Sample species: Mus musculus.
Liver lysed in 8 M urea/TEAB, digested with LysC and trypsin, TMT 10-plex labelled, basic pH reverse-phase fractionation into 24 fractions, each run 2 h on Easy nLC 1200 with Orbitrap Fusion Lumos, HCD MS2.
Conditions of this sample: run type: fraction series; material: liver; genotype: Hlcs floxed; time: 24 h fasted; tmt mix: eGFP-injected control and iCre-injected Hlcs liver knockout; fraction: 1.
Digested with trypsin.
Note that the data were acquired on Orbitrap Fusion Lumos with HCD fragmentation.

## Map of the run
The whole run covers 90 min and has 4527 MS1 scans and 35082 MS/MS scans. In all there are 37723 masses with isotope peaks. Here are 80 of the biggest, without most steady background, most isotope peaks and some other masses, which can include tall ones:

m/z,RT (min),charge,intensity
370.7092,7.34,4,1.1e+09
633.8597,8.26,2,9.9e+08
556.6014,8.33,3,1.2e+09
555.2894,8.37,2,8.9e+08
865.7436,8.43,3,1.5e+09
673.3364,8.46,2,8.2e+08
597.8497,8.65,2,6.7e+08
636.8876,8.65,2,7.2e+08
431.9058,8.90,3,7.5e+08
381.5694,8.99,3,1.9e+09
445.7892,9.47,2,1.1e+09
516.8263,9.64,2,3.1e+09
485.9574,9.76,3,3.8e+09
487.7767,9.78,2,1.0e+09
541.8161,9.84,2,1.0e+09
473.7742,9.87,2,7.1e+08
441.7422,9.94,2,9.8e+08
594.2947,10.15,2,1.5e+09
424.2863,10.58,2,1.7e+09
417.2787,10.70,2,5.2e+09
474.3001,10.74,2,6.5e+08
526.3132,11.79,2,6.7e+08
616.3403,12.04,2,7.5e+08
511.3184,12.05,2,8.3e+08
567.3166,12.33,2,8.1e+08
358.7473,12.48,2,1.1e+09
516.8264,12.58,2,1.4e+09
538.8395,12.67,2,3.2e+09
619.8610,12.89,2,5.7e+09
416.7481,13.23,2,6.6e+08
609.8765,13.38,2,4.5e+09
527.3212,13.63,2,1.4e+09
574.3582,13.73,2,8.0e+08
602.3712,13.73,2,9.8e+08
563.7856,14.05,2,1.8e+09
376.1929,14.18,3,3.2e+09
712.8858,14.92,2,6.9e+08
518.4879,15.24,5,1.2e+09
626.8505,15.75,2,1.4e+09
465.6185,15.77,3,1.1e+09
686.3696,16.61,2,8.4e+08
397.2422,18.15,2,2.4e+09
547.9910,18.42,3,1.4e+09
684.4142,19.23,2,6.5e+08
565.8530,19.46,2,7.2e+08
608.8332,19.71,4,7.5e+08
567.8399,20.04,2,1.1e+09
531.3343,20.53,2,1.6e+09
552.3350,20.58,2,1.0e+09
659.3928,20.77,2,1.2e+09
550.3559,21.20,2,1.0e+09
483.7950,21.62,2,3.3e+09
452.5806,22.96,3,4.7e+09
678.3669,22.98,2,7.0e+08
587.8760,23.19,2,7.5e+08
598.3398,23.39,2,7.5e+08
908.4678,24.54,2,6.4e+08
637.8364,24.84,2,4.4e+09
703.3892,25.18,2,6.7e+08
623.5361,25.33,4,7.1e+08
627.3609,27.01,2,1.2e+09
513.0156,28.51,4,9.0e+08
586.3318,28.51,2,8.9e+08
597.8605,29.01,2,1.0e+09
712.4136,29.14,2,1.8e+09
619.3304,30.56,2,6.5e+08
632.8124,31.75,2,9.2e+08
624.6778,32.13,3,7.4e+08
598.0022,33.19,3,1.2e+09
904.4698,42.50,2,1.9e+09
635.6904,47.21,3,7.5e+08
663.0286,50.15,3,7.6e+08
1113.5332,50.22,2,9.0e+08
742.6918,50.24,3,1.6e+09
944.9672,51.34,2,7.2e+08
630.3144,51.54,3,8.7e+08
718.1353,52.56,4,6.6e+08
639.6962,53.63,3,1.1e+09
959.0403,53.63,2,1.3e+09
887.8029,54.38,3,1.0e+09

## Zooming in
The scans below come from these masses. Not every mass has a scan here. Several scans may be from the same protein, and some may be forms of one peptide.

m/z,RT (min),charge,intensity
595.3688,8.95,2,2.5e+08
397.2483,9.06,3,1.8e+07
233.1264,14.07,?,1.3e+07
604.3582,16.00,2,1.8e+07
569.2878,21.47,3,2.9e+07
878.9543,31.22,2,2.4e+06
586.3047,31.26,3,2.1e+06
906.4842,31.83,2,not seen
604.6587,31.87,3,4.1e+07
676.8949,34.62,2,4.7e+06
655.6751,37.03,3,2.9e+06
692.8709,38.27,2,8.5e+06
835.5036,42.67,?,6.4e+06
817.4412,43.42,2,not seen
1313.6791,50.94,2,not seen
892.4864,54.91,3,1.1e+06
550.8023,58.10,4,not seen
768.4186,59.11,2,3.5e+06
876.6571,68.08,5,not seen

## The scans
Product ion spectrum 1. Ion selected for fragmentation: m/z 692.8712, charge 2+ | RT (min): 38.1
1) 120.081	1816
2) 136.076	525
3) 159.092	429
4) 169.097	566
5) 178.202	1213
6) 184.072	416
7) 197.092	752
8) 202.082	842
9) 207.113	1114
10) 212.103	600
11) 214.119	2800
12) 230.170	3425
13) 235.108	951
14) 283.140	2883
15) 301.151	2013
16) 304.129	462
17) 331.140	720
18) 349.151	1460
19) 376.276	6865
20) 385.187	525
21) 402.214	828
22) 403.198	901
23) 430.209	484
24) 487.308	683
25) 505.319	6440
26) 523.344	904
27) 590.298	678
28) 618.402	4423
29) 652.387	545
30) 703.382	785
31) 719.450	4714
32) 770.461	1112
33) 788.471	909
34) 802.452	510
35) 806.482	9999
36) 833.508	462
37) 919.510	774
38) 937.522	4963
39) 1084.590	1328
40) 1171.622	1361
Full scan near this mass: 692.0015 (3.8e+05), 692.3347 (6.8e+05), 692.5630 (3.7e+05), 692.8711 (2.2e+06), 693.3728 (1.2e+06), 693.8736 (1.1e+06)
Rank 1: VNSFMSTLEK[TMT6plex]
Assignment confidence: almost certain
Protein: Apolipoprotein A-IV (Apoa4, P06728)
Peak annotations: 806.482 y5, 376.276 y1, 505.319 y2, 937.522 y6, 719.450 y4, 618.402 y3, 230.170 tag ion, 283.140 b3-H2O, 214.119 b2, 301.151 b3, 120.081 imm. F, 349.151 internal NSF, 1171.622 y8, 1084.590 y7, 207.113 internal SF-CO, 235.108 internal SF, 788.471 y5-H2O, 202.082 internal NS, 919.510 y6-H2O, 197.092 b2-NH3, 331.140 internal NSF-H2O, 487.308 y2-H2O, 430.209 b4-H2O, 184.072 internal NS-H2O

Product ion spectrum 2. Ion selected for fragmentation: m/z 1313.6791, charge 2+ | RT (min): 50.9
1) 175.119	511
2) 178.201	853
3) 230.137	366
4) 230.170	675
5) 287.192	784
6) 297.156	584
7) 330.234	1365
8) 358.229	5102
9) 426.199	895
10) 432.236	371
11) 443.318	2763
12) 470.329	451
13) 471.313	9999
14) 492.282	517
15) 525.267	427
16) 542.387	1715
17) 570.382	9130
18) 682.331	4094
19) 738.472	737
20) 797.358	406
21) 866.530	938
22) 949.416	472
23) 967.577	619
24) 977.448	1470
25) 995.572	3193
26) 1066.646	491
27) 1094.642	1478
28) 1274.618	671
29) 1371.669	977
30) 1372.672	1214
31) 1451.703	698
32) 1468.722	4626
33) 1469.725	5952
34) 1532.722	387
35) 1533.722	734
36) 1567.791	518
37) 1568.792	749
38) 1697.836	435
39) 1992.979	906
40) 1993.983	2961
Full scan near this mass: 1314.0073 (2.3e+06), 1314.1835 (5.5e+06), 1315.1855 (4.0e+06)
Rank 1: [TMT6plex]-GAIVPAQEVPPPTVPM[Oxidation]DYSWAR
Assignment confidence: almost certain
Protein: ATP-citrate synthase (Acly, Q91V92)
Peak annotations: 471.313 b3, 570.382 b4, 1469.725 y13-CH4SO+i, 358.229 b2, 1468.722 y13-CH4SO, 682.331 y5, 995.572 b8, 443.318 a3, 542.387 a4, 1094.642 b9, 977.448 y8-CH4SO, 330.234 a2, 1372.672 y12-CH4SO+i, 1371.669 y12-CH4SO, 866.530 b7, 1992.979 y18-CH4SO, 426.199 internal PAQE, 287.192 b1, 1568.792 y14-CH4SO+i, 738.472 b6, 230.170 tag ion, 1274.618 y11-CH4SO, 967.577 a8, 297.156 internal PAQ, 1567.791 y14-CH4SO, 492.282 internal PPPTV, 175.119 y1, 1066.646 a9, 525.267 internal PAQEV, 797.358 y6, 1532.722 y13, 432.236 y3

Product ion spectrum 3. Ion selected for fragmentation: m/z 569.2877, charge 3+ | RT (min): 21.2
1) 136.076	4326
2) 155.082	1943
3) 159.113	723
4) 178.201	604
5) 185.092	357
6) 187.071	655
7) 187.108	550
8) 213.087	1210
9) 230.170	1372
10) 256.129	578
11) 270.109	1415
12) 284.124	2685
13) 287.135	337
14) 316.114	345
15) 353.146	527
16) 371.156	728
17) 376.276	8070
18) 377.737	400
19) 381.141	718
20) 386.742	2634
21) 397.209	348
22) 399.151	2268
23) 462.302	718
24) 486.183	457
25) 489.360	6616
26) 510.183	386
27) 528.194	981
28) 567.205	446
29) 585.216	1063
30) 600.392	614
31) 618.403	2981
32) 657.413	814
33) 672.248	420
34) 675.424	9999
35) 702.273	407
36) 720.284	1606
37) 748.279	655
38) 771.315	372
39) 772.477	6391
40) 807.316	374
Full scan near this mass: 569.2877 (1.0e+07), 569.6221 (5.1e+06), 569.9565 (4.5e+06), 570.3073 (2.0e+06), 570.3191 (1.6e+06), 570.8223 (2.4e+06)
Rank 1: VSPDGEEGYPGELK[TMT6plex]
Assignment confidence: almost certain
Protein: Galactose mutarotase (Galm, Q8K157)
Peak annotations: 675.424 y4, 376.276 y1, 489.360 y2, 772.477 y5, 136.076 imm. Y, 618.403 y3, 284.124 internal PGE, 386.742 y5^2, 399.151 internal PDGE, 155.082 internal PG, 270.109 internal PDG, 230.170 tag ion, 213.087 internal PD, 585.216 internal PDGEEG, 528.194 internal PDGEE, 657.413 y4-H2O, 159.113 a2, 187.071 internal GE, 600.392 y3-H2O, 187.108 b2, 377.737 y5-H2O^2, 771.315 b8, 185.092 internal SP, 397.209 internal PGEL, 316.114 internal GEE

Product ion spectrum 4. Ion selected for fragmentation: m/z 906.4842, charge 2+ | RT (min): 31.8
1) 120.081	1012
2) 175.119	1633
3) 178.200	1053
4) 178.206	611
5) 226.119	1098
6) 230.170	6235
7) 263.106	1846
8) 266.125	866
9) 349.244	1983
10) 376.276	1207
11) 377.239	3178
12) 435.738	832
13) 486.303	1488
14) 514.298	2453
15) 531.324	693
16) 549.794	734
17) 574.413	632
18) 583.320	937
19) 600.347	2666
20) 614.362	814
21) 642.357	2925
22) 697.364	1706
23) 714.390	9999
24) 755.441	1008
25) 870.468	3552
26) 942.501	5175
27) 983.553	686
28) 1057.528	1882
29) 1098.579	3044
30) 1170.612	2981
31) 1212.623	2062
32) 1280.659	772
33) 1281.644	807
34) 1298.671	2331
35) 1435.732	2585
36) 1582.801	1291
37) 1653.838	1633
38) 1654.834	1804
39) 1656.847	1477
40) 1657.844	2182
Rank 1: [TMT6plex]-FHQLDIDNPQSIR
Assignment confidence: almost certain
Protein: Carbonyl reductase [NADPH] 1 (Cbr1, P48758)
Peak annotations: 714.390 y6, 230.170 tag ion, 942.501 y8, 870.468 b5, 377.239 b1, 1098.579 b7, 1170.612 y10, 642.357 b3, 600.347 y5, 1435.732 y12, 514.298 b2, 1298.671 y11, 1212.623 b8, 349.244 a1, 1057.528 y9, 697.364 y6-NH3, 175.119 y1, 486.303 a2, 226.119 internal PQ, 120.081 imm. F, 755.441 b4, 583.320 y5-NH3, 266.125 internal HQ, 614.362 a3, 1281.644 y11-NH3, 1280.659 y11-H2O, 549.794 b7^2, 983.553 b6

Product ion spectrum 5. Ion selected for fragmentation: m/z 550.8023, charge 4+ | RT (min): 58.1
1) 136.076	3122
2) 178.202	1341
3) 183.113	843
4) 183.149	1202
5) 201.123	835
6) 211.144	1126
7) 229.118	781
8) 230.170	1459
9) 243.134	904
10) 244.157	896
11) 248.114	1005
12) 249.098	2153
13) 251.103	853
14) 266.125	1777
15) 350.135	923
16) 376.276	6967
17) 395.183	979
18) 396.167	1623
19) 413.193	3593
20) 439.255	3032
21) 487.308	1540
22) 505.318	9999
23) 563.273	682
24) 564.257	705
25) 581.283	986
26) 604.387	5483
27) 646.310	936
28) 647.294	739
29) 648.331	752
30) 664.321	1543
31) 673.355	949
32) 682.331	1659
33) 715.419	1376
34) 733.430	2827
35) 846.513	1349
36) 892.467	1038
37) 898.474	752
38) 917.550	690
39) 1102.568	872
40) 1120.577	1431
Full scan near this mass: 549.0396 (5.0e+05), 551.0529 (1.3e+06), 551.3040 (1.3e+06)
Rank 1: QHFPATPLLDYALEVEK[TMT6plex]
Assignment confidence: almost certain
Protein: ATP-citrate synthase (Acly, Q91V92)
Peak annotations: 505.318 y2, 376.276 y1, 604.387 y3, 413.193 b3, 136.076 imm. Y, 439.255 internal PLLD, 733.430 y4, 249.098 b2-NH3, 266.125 b2, 682.331 b6, 396.167 b3-NH3, 664.321 b6-H2O, 487.308 y2-H2O, 230.170 tag ion, 1120.577 b10, 715.419 y4-H2O, 846.513 y5, 183.149 internal PL-CO, 211.144 internal PL, 892.467 b8, 248.114 b2-H2O, 581.283 b5, 395.183 b3-H2O, 673.355 internal PLLDYA, 350.135 internal DYA, 243.134 internal LE, 244.157 y2-H2O^2, 1102.568 b10-H2O, 201.123 internal LD-CO, 229.118 internal LD, 564.257 b5-NH3, 917.550 y6, 563.273 b5-H2O

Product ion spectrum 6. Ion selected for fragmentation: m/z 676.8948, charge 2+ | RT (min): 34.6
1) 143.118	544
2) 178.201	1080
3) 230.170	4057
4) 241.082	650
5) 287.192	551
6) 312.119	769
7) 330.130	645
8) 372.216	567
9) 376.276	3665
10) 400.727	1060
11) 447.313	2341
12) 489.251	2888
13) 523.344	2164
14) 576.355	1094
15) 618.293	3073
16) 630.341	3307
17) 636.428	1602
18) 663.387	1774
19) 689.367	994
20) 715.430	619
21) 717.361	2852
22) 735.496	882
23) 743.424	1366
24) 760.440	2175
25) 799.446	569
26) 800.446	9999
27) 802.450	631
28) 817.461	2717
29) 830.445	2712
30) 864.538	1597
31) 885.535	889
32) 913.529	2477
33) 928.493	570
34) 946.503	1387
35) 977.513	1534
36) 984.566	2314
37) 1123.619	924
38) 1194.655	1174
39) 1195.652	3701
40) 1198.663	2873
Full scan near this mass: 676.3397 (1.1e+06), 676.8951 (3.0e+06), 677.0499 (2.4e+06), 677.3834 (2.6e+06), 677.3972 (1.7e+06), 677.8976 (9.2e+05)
Rank 1: [TMT6plex]-GSDEVLFK[TMT6plex]
Assignment confidence: almost certain
Protein: Rap guanine nucleotide exchange factor 4 (Rapgef4, Q9EQZ6)
Peak annotations: 230.170 tag ion, 376.276 y1, 618.293 b4, 489.251 b3, 717.361 b5, 830.445 b6, 523.344 y2, 636.428 y3, 864.538 y5, 977.513 b7, 689.367 a5, 735.496 y4, 802.450 a6, 287.192 b1

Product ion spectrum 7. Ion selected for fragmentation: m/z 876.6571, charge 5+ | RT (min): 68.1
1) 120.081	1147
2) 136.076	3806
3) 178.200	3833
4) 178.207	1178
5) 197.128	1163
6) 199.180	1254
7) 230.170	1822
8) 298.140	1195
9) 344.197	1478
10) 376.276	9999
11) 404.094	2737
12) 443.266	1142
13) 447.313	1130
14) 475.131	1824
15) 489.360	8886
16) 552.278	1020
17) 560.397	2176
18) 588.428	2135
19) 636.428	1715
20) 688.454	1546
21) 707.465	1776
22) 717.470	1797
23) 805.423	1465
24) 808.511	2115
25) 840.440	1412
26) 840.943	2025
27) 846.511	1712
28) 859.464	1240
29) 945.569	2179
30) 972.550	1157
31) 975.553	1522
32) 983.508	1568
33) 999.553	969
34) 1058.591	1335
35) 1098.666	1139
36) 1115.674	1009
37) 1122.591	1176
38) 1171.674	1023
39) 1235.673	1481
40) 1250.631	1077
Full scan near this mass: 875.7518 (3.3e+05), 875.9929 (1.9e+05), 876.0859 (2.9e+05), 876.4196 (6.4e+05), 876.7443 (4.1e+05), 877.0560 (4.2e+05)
Rank 1: LTAHEPPLLYDLSQDPGENYNVLESIEGVSPEALQALK[TMT6plex]
Assignment confidence: about even
Protein: Arylsulfatase A (Arsa, P50428), if the peptide is right
Peak annotations: 376.276 y1, 489.360 y2, 136.076 imm. Y, 560.397 y3, 230.170 tag ion, 688.454 y4, 859.464 b8, 298.140 internal PEA, 197.128 b2-H2O, 972.550 b9, 1098.666 y8, 1250.631 b11, 552.278 b5

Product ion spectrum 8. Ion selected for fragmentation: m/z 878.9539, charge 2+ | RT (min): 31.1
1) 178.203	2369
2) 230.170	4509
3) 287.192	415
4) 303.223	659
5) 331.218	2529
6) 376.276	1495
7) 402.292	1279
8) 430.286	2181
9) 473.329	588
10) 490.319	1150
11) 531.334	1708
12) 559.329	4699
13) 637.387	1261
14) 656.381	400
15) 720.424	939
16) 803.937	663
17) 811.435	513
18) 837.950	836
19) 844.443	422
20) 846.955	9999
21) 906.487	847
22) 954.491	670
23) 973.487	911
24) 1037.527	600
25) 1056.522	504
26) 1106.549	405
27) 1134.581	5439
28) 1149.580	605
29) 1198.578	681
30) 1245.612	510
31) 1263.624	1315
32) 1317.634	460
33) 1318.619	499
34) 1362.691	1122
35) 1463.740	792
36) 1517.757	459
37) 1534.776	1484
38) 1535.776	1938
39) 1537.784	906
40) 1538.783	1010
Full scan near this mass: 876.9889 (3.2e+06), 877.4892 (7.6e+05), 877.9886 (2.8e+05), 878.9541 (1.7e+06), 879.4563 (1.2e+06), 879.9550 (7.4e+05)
Rank 1: [TMT6plex]-TVEPMGEM[Oxidation]FNK[TMT6plex]
Assignment confidence: highly likely
Protein: Apolipoprotein A-IV (Apoa4, P06728)
Peak annotations: 846.955 precursor-CH4SO^2, 1134.581 y8-CH4SO, 559.329 b3, 230.170 tag ion, 331.218 b1, 430.286 b2, 531.334 a3, 376.276 y1, 1263.624 y9-CH4SO, 402.292 a2, 637.387 y3, 490.319 y2, 1362.691 y10-CH4SO, 720.424 y4-CH4SO, 973.487 b7, 906.487 y6-CH4SO, 1198.578 y8, 303.223 a1, 1037.527 y7-CH4SO, 1056.522 b8-CH4SO, 1317.634 b10-CH4SO, 844.443 b6, 656.381 b4

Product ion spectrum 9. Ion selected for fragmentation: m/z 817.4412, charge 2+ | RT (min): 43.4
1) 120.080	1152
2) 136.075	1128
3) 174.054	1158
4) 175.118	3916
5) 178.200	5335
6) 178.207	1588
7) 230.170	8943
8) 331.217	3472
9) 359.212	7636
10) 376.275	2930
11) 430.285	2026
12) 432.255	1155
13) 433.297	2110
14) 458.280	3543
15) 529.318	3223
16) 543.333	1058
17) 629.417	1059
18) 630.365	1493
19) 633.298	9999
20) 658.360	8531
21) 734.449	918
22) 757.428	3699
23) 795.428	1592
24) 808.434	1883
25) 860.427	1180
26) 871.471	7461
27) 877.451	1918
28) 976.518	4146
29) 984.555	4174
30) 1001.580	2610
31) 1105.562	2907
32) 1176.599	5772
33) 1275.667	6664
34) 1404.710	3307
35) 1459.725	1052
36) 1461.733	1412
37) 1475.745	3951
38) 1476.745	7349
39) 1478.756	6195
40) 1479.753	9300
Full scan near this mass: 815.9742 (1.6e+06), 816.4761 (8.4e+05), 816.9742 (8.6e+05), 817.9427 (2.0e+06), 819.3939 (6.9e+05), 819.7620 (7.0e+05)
Rank 1: [TMT6plex]-EVAEVNLW[Dioxidation]GTVR
Assignment confidence: highly likely
Protein: D-beta-hydroxybutyrate dehydrogenase, mitochondrial (Bdh1, Q80XN0)
Peak annotations: 633.298 y5-NH3, 230.170 tag ion, 658.360 b4, 359.212 b1, 871.471 b6, 1275.667 y11, 1176.599 y10, 984.555 b7, 976.518 y8, 175.118 y1, 757.428 b5, 458.280 b2, 331.217 a1, 529.318 b3, 1105.562 y9, 430.285 a2, 877.451 y7, 808.434 precursor-H2O^2, 630.365 a4, 860.427 y7-NH3, 432.255 y4

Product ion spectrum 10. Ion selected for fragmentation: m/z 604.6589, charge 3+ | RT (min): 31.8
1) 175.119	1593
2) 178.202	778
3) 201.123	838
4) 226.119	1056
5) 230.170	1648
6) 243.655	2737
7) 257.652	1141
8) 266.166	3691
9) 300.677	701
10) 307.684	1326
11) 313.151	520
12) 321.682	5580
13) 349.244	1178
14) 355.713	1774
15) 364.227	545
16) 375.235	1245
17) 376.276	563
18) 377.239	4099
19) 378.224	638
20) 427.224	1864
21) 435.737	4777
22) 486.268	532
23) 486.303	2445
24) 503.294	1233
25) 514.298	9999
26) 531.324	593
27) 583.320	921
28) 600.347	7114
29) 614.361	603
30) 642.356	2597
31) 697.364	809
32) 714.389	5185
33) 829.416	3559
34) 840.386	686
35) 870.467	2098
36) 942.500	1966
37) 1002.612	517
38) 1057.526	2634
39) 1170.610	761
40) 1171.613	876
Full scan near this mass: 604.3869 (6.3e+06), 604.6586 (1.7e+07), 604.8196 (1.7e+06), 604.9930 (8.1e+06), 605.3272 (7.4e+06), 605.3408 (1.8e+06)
Same neutral mass as scan 4, in a different charge state and at about the same time. The peaks in common include that scan's b3, b5, y1, y5, y6, y8, y9 and y10.
Rank 1: [TMT6plex]-FHQLDIDNPQSIR
Assignment confidence: almost certain
Protein: Carbonyl reductase [NADPH] 1 (Cbr1, P48758)
Peak annotations: 514.298 b2, 600.347 y5, 321.682 b3^2, 714.389 y6, 435.737 b5^2, 377.239 b1, 829.416 y7, 1057.526 y9, 642.356 b3, 486.303 a2, 870.467 b5, 942.500 y8, 427.224 b5-NH3^2, 230.170 tag ion, 175.119 y1, 375.235 y3, 503.294 y4, 349.244 a1, 257.652 b2^2, 226.119 internal PQ, 583.320 y5-NH3, 1171.613 y10+i, 201.123 internal SI, 697.364 y6-NH3, 1170.610 y10, 300.677 y5^2, 378.224 b4^2, 614.361 a3, 486.268 y4-NH3, 313.151 internal PQS

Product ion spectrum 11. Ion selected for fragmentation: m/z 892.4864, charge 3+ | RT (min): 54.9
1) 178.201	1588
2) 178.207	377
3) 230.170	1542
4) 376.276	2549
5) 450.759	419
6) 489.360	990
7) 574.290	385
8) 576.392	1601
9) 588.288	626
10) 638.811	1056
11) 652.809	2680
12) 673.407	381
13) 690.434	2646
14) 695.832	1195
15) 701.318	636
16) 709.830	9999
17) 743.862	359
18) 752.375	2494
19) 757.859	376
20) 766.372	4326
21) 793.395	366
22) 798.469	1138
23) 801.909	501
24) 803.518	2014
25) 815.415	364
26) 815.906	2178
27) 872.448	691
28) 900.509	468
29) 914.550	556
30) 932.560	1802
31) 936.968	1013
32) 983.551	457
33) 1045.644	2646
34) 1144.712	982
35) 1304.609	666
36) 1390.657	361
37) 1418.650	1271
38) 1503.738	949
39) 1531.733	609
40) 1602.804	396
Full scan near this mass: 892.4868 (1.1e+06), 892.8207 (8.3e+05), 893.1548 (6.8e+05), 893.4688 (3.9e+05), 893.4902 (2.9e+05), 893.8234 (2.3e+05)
Rank 1: [TMT6plex]-GREENISC[Carbamidomethyl]ENLVLEINSLK[TMT6plex]
Assignment confidence: almost certain
Protein: Translation initiation factor eIF2B subunit epsilon (Eif2b5, Q8CHW4)
Peak annotations: 709.830 b10^2, 766.372 b11^2, 652.809 b9^2, 690.434 y4, 1045.644 y7, 376.276 y1, 815.906 b12^2, 803.518 y5, 932.560 y6, 576.392 y3, 230.170 tag ion, 1418.650 b10, 936.968 b14^2, 489.360 y2, 1144.712 y8, 1503.738 a11, 872.448 b13^2, 1304.609 b9, 701.318 b10-NH3^2, 588.288 b8^2, 1531.733 b11, 914.550 y6-H2O, 673.407 y4-NH3, 757.859 b11-NH3^2, 815.415 b5, 1390.657 a10

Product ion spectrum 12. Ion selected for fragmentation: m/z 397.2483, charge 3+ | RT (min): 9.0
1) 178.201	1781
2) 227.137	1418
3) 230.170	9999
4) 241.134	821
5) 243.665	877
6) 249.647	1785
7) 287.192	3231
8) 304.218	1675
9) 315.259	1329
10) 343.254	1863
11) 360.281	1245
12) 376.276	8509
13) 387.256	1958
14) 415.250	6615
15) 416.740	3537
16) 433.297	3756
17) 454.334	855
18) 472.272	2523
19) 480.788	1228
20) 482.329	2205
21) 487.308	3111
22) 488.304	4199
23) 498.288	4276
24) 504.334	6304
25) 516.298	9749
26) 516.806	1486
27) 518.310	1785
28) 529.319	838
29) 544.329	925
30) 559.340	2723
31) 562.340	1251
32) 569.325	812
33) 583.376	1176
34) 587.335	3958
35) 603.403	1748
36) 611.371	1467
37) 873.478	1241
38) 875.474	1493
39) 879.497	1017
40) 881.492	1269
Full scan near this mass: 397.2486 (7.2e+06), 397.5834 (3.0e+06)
Rank 1: [TMT6plex]-GQTAVQK[TMT6plex]
Assignment confidence: almost certain
Protein: Carbonyl reductase [NADPH] 1 (Cbr1, P48758)
Peak annotations: 230.170 tag ion, 516.298 b3, 376.276 y1, 415.250 b2, 504.334 y2, 498.288 b3-H2O, 488.304 a3, 587.335 b4, 287.192 b1, 487.308 y2-NH3, 559.340 a4, 387.256 a2, 603.403 y3, 569.325 b4-H2O

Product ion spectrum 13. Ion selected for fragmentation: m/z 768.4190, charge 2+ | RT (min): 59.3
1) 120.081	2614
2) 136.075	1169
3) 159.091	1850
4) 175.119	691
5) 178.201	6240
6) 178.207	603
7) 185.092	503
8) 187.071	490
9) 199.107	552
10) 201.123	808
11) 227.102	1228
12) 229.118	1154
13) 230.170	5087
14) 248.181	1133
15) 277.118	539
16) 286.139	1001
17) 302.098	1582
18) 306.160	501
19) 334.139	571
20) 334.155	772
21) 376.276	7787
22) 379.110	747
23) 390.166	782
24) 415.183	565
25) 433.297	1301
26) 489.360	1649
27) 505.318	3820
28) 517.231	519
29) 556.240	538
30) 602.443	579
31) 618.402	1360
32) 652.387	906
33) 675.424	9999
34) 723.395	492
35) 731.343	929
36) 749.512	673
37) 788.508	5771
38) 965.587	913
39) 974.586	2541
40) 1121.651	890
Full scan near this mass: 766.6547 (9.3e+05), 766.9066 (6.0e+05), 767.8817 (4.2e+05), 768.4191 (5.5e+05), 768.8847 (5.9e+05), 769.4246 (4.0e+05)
Rank 1: LDGEFWLGLEK[TMT6plex]
Assignment confidence: almost certain
Protein: Angiopoietin-related protein 3 (Angptl3, Q9R182)
Peak annotations: 675.424 y4, 376.276 y1, 788.508 y5, 230.170 tag ion, 505.318 y2, 120.081 imm. F, 974.586 y6, 159.091 imm. W, 302.098 internal DGE, 618.402 y3, 229.118 b2, 286.139 b3, 1121.651 y7, 201.123 a2, 334.155 internal FW, 334.139 internal GEF, 415.183 b4, 277.118 internal EF, 306.160 internal FW-CO, 187.071 internal GE

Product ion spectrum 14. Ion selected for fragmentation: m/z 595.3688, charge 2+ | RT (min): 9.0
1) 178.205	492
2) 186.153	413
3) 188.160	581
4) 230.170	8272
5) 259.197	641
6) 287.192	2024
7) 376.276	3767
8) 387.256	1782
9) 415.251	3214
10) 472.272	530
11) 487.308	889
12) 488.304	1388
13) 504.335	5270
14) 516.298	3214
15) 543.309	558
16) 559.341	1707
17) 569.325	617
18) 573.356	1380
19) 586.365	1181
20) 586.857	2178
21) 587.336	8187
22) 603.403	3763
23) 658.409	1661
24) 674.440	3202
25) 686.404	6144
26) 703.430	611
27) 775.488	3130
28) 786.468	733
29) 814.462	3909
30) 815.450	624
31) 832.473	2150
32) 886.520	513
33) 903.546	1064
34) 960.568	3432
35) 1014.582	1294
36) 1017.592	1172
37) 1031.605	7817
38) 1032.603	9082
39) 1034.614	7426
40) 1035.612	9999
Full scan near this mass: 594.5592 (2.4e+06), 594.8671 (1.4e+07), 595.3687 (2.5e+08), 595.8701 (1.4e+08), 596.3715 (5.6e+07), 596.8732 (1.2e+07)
The same neutral mass as scan 12, in a different charge state and at about the same time. Shared peaks include scan 12's b1, b2, b3, b4, y1, y2 and y3.
Rank 1: [TMT6plex]-GQTAVQK[TMT6plex]
Assignment confidence: almost certain
Protein: Carbonyl reductase [NADPH] 1 (Cbr1, P48758)
Peak annotations: 230.170 tag ion, 587.336 b4, 686.404 b5, 504.335 y2, 814.462 b6, 376.276 y1, 603.403 y3, 415.251 b2, 516.298 b3, 674.440 y4, 775.488 y5, 586.857 precursor-NH3^2, 287.192 b1, 387.256 a2, 559.341 a4, 658.409 a5, 488.304 a3, 586.365 precursor-H2O^2, 903.546 y6, 487.308 y2-NH3, 786.468 a6, 259.197 a1, 569.325 b4-H2O, 886.520 y6-NH3

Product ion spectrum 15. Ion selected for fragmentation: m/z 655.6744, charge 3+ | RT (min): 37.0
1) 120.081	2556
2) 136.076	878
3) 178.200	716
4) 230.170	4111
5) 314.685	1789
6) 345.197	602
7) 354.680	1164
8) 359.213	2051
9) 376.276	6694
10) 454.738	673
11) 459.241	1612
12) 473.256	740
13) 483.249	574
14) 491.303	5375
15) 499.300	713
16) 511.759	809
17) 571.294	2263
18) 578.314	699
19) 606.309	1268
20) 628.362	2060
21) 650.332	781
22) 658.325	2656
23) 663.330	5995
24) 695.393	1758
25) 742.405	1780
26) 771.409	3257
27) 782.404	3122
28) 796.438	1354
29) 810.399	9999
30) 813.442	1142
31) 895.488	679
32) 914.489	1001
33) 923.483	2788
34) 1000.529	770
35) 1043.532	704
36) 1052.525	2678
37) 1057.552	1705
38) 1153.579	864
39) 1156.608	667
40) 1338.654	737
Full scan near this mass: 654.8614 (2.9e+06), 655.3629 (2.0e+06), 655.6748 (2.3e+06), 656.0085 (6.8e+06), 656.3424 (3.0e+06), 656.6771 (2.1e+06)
Rank 1: [TMT6plex]-EPN[Deamidated]SLHGGFTGFDK[TMT6plex]
Assignment confidence: almost certain
Protein: Galactose mutarotase (Galm, Q8K157)
Peak annotations: 376.276 y1, 491.303 y2, 230.170 tag ion, 771.409 b5, 658.325 b4, 120.081 imm. F, 571.294 b3, 359.213 b1, 695.393 y4, 1057.552 y8, 796.438 y5, 511.759 b8^2, 1000.529 y7, 454.738 b6^2, 483.249 b7^2

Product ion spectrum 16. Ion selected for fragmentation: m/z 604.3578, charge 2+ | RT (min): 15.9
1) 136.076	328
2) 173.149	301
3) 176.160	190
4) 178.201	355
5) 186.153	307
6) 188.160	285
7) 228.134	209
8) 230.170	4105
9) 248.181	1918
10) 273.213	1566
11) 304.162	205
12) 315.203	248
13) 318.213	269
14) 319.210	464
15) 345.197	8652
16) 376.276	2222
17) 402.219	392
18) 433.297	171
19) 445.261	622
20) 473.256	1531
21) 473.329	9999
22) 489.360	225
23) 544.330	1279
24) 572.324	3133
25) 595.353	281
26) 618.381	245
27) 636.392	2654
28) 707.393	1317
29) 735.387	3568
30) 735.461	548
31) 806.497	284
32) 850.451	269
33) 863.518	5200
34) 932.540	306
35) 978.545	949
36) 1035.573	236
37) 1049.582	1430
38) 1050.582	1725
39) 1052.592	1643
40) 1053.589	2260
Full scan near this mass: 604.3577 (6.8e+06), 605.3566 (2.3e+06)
Rank 1: [TMT6plex]-N[Deamidated]GAVYPK[TMT6plex]
Assignment confidence: almost certain
Protein: Galactose mutarotase (Galm, Q8K157)
Peak annotations: 473.329 y2, 345.197 b1, 863.518 y6, 230.170 tag ion, 735.387 b5, 572.324 b4, 636.392 y3, 376.276 y1, 473.256 b3, 707.393 a5, 544.330 a4, 445.261 a3, 735.461 y4, 402.219 b2, 136.076 imm. Y, 806.497 y5, 595.353 precursor-H2O^2, 618.381 y3-H2O, 228.134 internal GAV

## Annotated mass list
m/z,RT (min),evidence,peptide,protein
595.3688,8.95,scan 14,[TMT6plex]-GQTAVQK[TMT6plex],Cbr1
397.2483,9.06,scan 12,[TMT6plex]-GQTAVQK[TMT6plex],Cbr1
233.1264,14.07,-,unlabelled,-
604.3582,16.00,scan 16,[TMT6plex]-N[Deamidated]GAVYPK[TMT6plex],Galm
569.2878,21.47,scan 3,VSPDGEEGYPGELK[TMT6plex],Galm
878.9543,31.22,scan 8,[TMT6plex]-TVEPMGEM[Oxidation]FNK[TMT6plex],Apoa4
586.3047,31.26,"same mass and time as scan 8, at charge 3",[TMT6plex]-TVEPMGEM[Oxidation]FNK[TMT6plex],Apoa4
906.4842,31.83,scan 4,[TMT6plex]-FHQLDIDNPQSIR,Cbr1
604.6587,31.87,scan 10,[TMT6plex]-FHQLDIDNPQSIR,Cbr1
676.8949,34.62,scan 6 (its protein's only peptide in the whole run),[TMT6plex]-GSDEVLFK[TMT6plex],Rapgef4 (rests on one peptide)
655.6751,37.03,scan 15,[TMT6plex]-EPN[Deamidated]SLHGGFTGFDK[TMT6plex],Galm
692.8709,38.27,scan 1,VNSFMSTLEK[TMT6plex],Apoa4
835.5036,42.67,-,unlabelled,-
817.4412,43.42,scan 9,[TMT6plex]-EVAEVNLW[Dioxidation]GTVR,Bdh1
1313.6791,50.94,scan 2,[TMT6plex]-GAIVPAQEVPPPTVPM[Oxidation]DYSWAR,Acly
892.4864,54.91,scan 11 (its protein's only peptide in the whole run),[TMT6plex]-GREENISC[Carbamidomethyl]ENLVLEINSLK[TMT6plex],Eif2b5 (rests on one peptide)
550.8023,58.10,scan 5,QHFPATPLLDYALEVEK[TMT6plex],Acly
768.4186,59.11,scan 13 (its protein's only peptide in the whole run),LDGEFWLGLEK[TMT6plex],Angptl3 (rests on one peptide)
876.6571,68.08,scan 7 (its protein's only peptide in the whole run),LTAHEPPLLYDLSQDPGENYNVLESIEGVSPEALQALK[TMT6plex] (uncertain),"Arsa, if the peptide is right (rests on one peptide)"

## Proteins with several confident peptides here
- Scans 1 and 8: 2 peptides of Apolipoprotein A-IV (Apoa4, P06728). These scans cover residues 306-316 and 351-360 of its 395 residues.
- Scans 2 and 5: 2 peptides of ATP-citrate synthase (Acly, Q91V92). These scans cover residues 798-819 and 986-1002 of its 1091 residues.
- Scans 3, 15 and 16: 3 peptides of Galactose mutarotase (Galm, Q8K157). These scans cover residues 102-115, 132-145 and 294-300 of its 342 residues.
- Scans 4, 10, 12 and 14: 2 peptides of Carbonyl reductase [NADPH] 1 (Cbr1, P48758). These scans cover residues 43-49 and 59-71 of its 277 residues.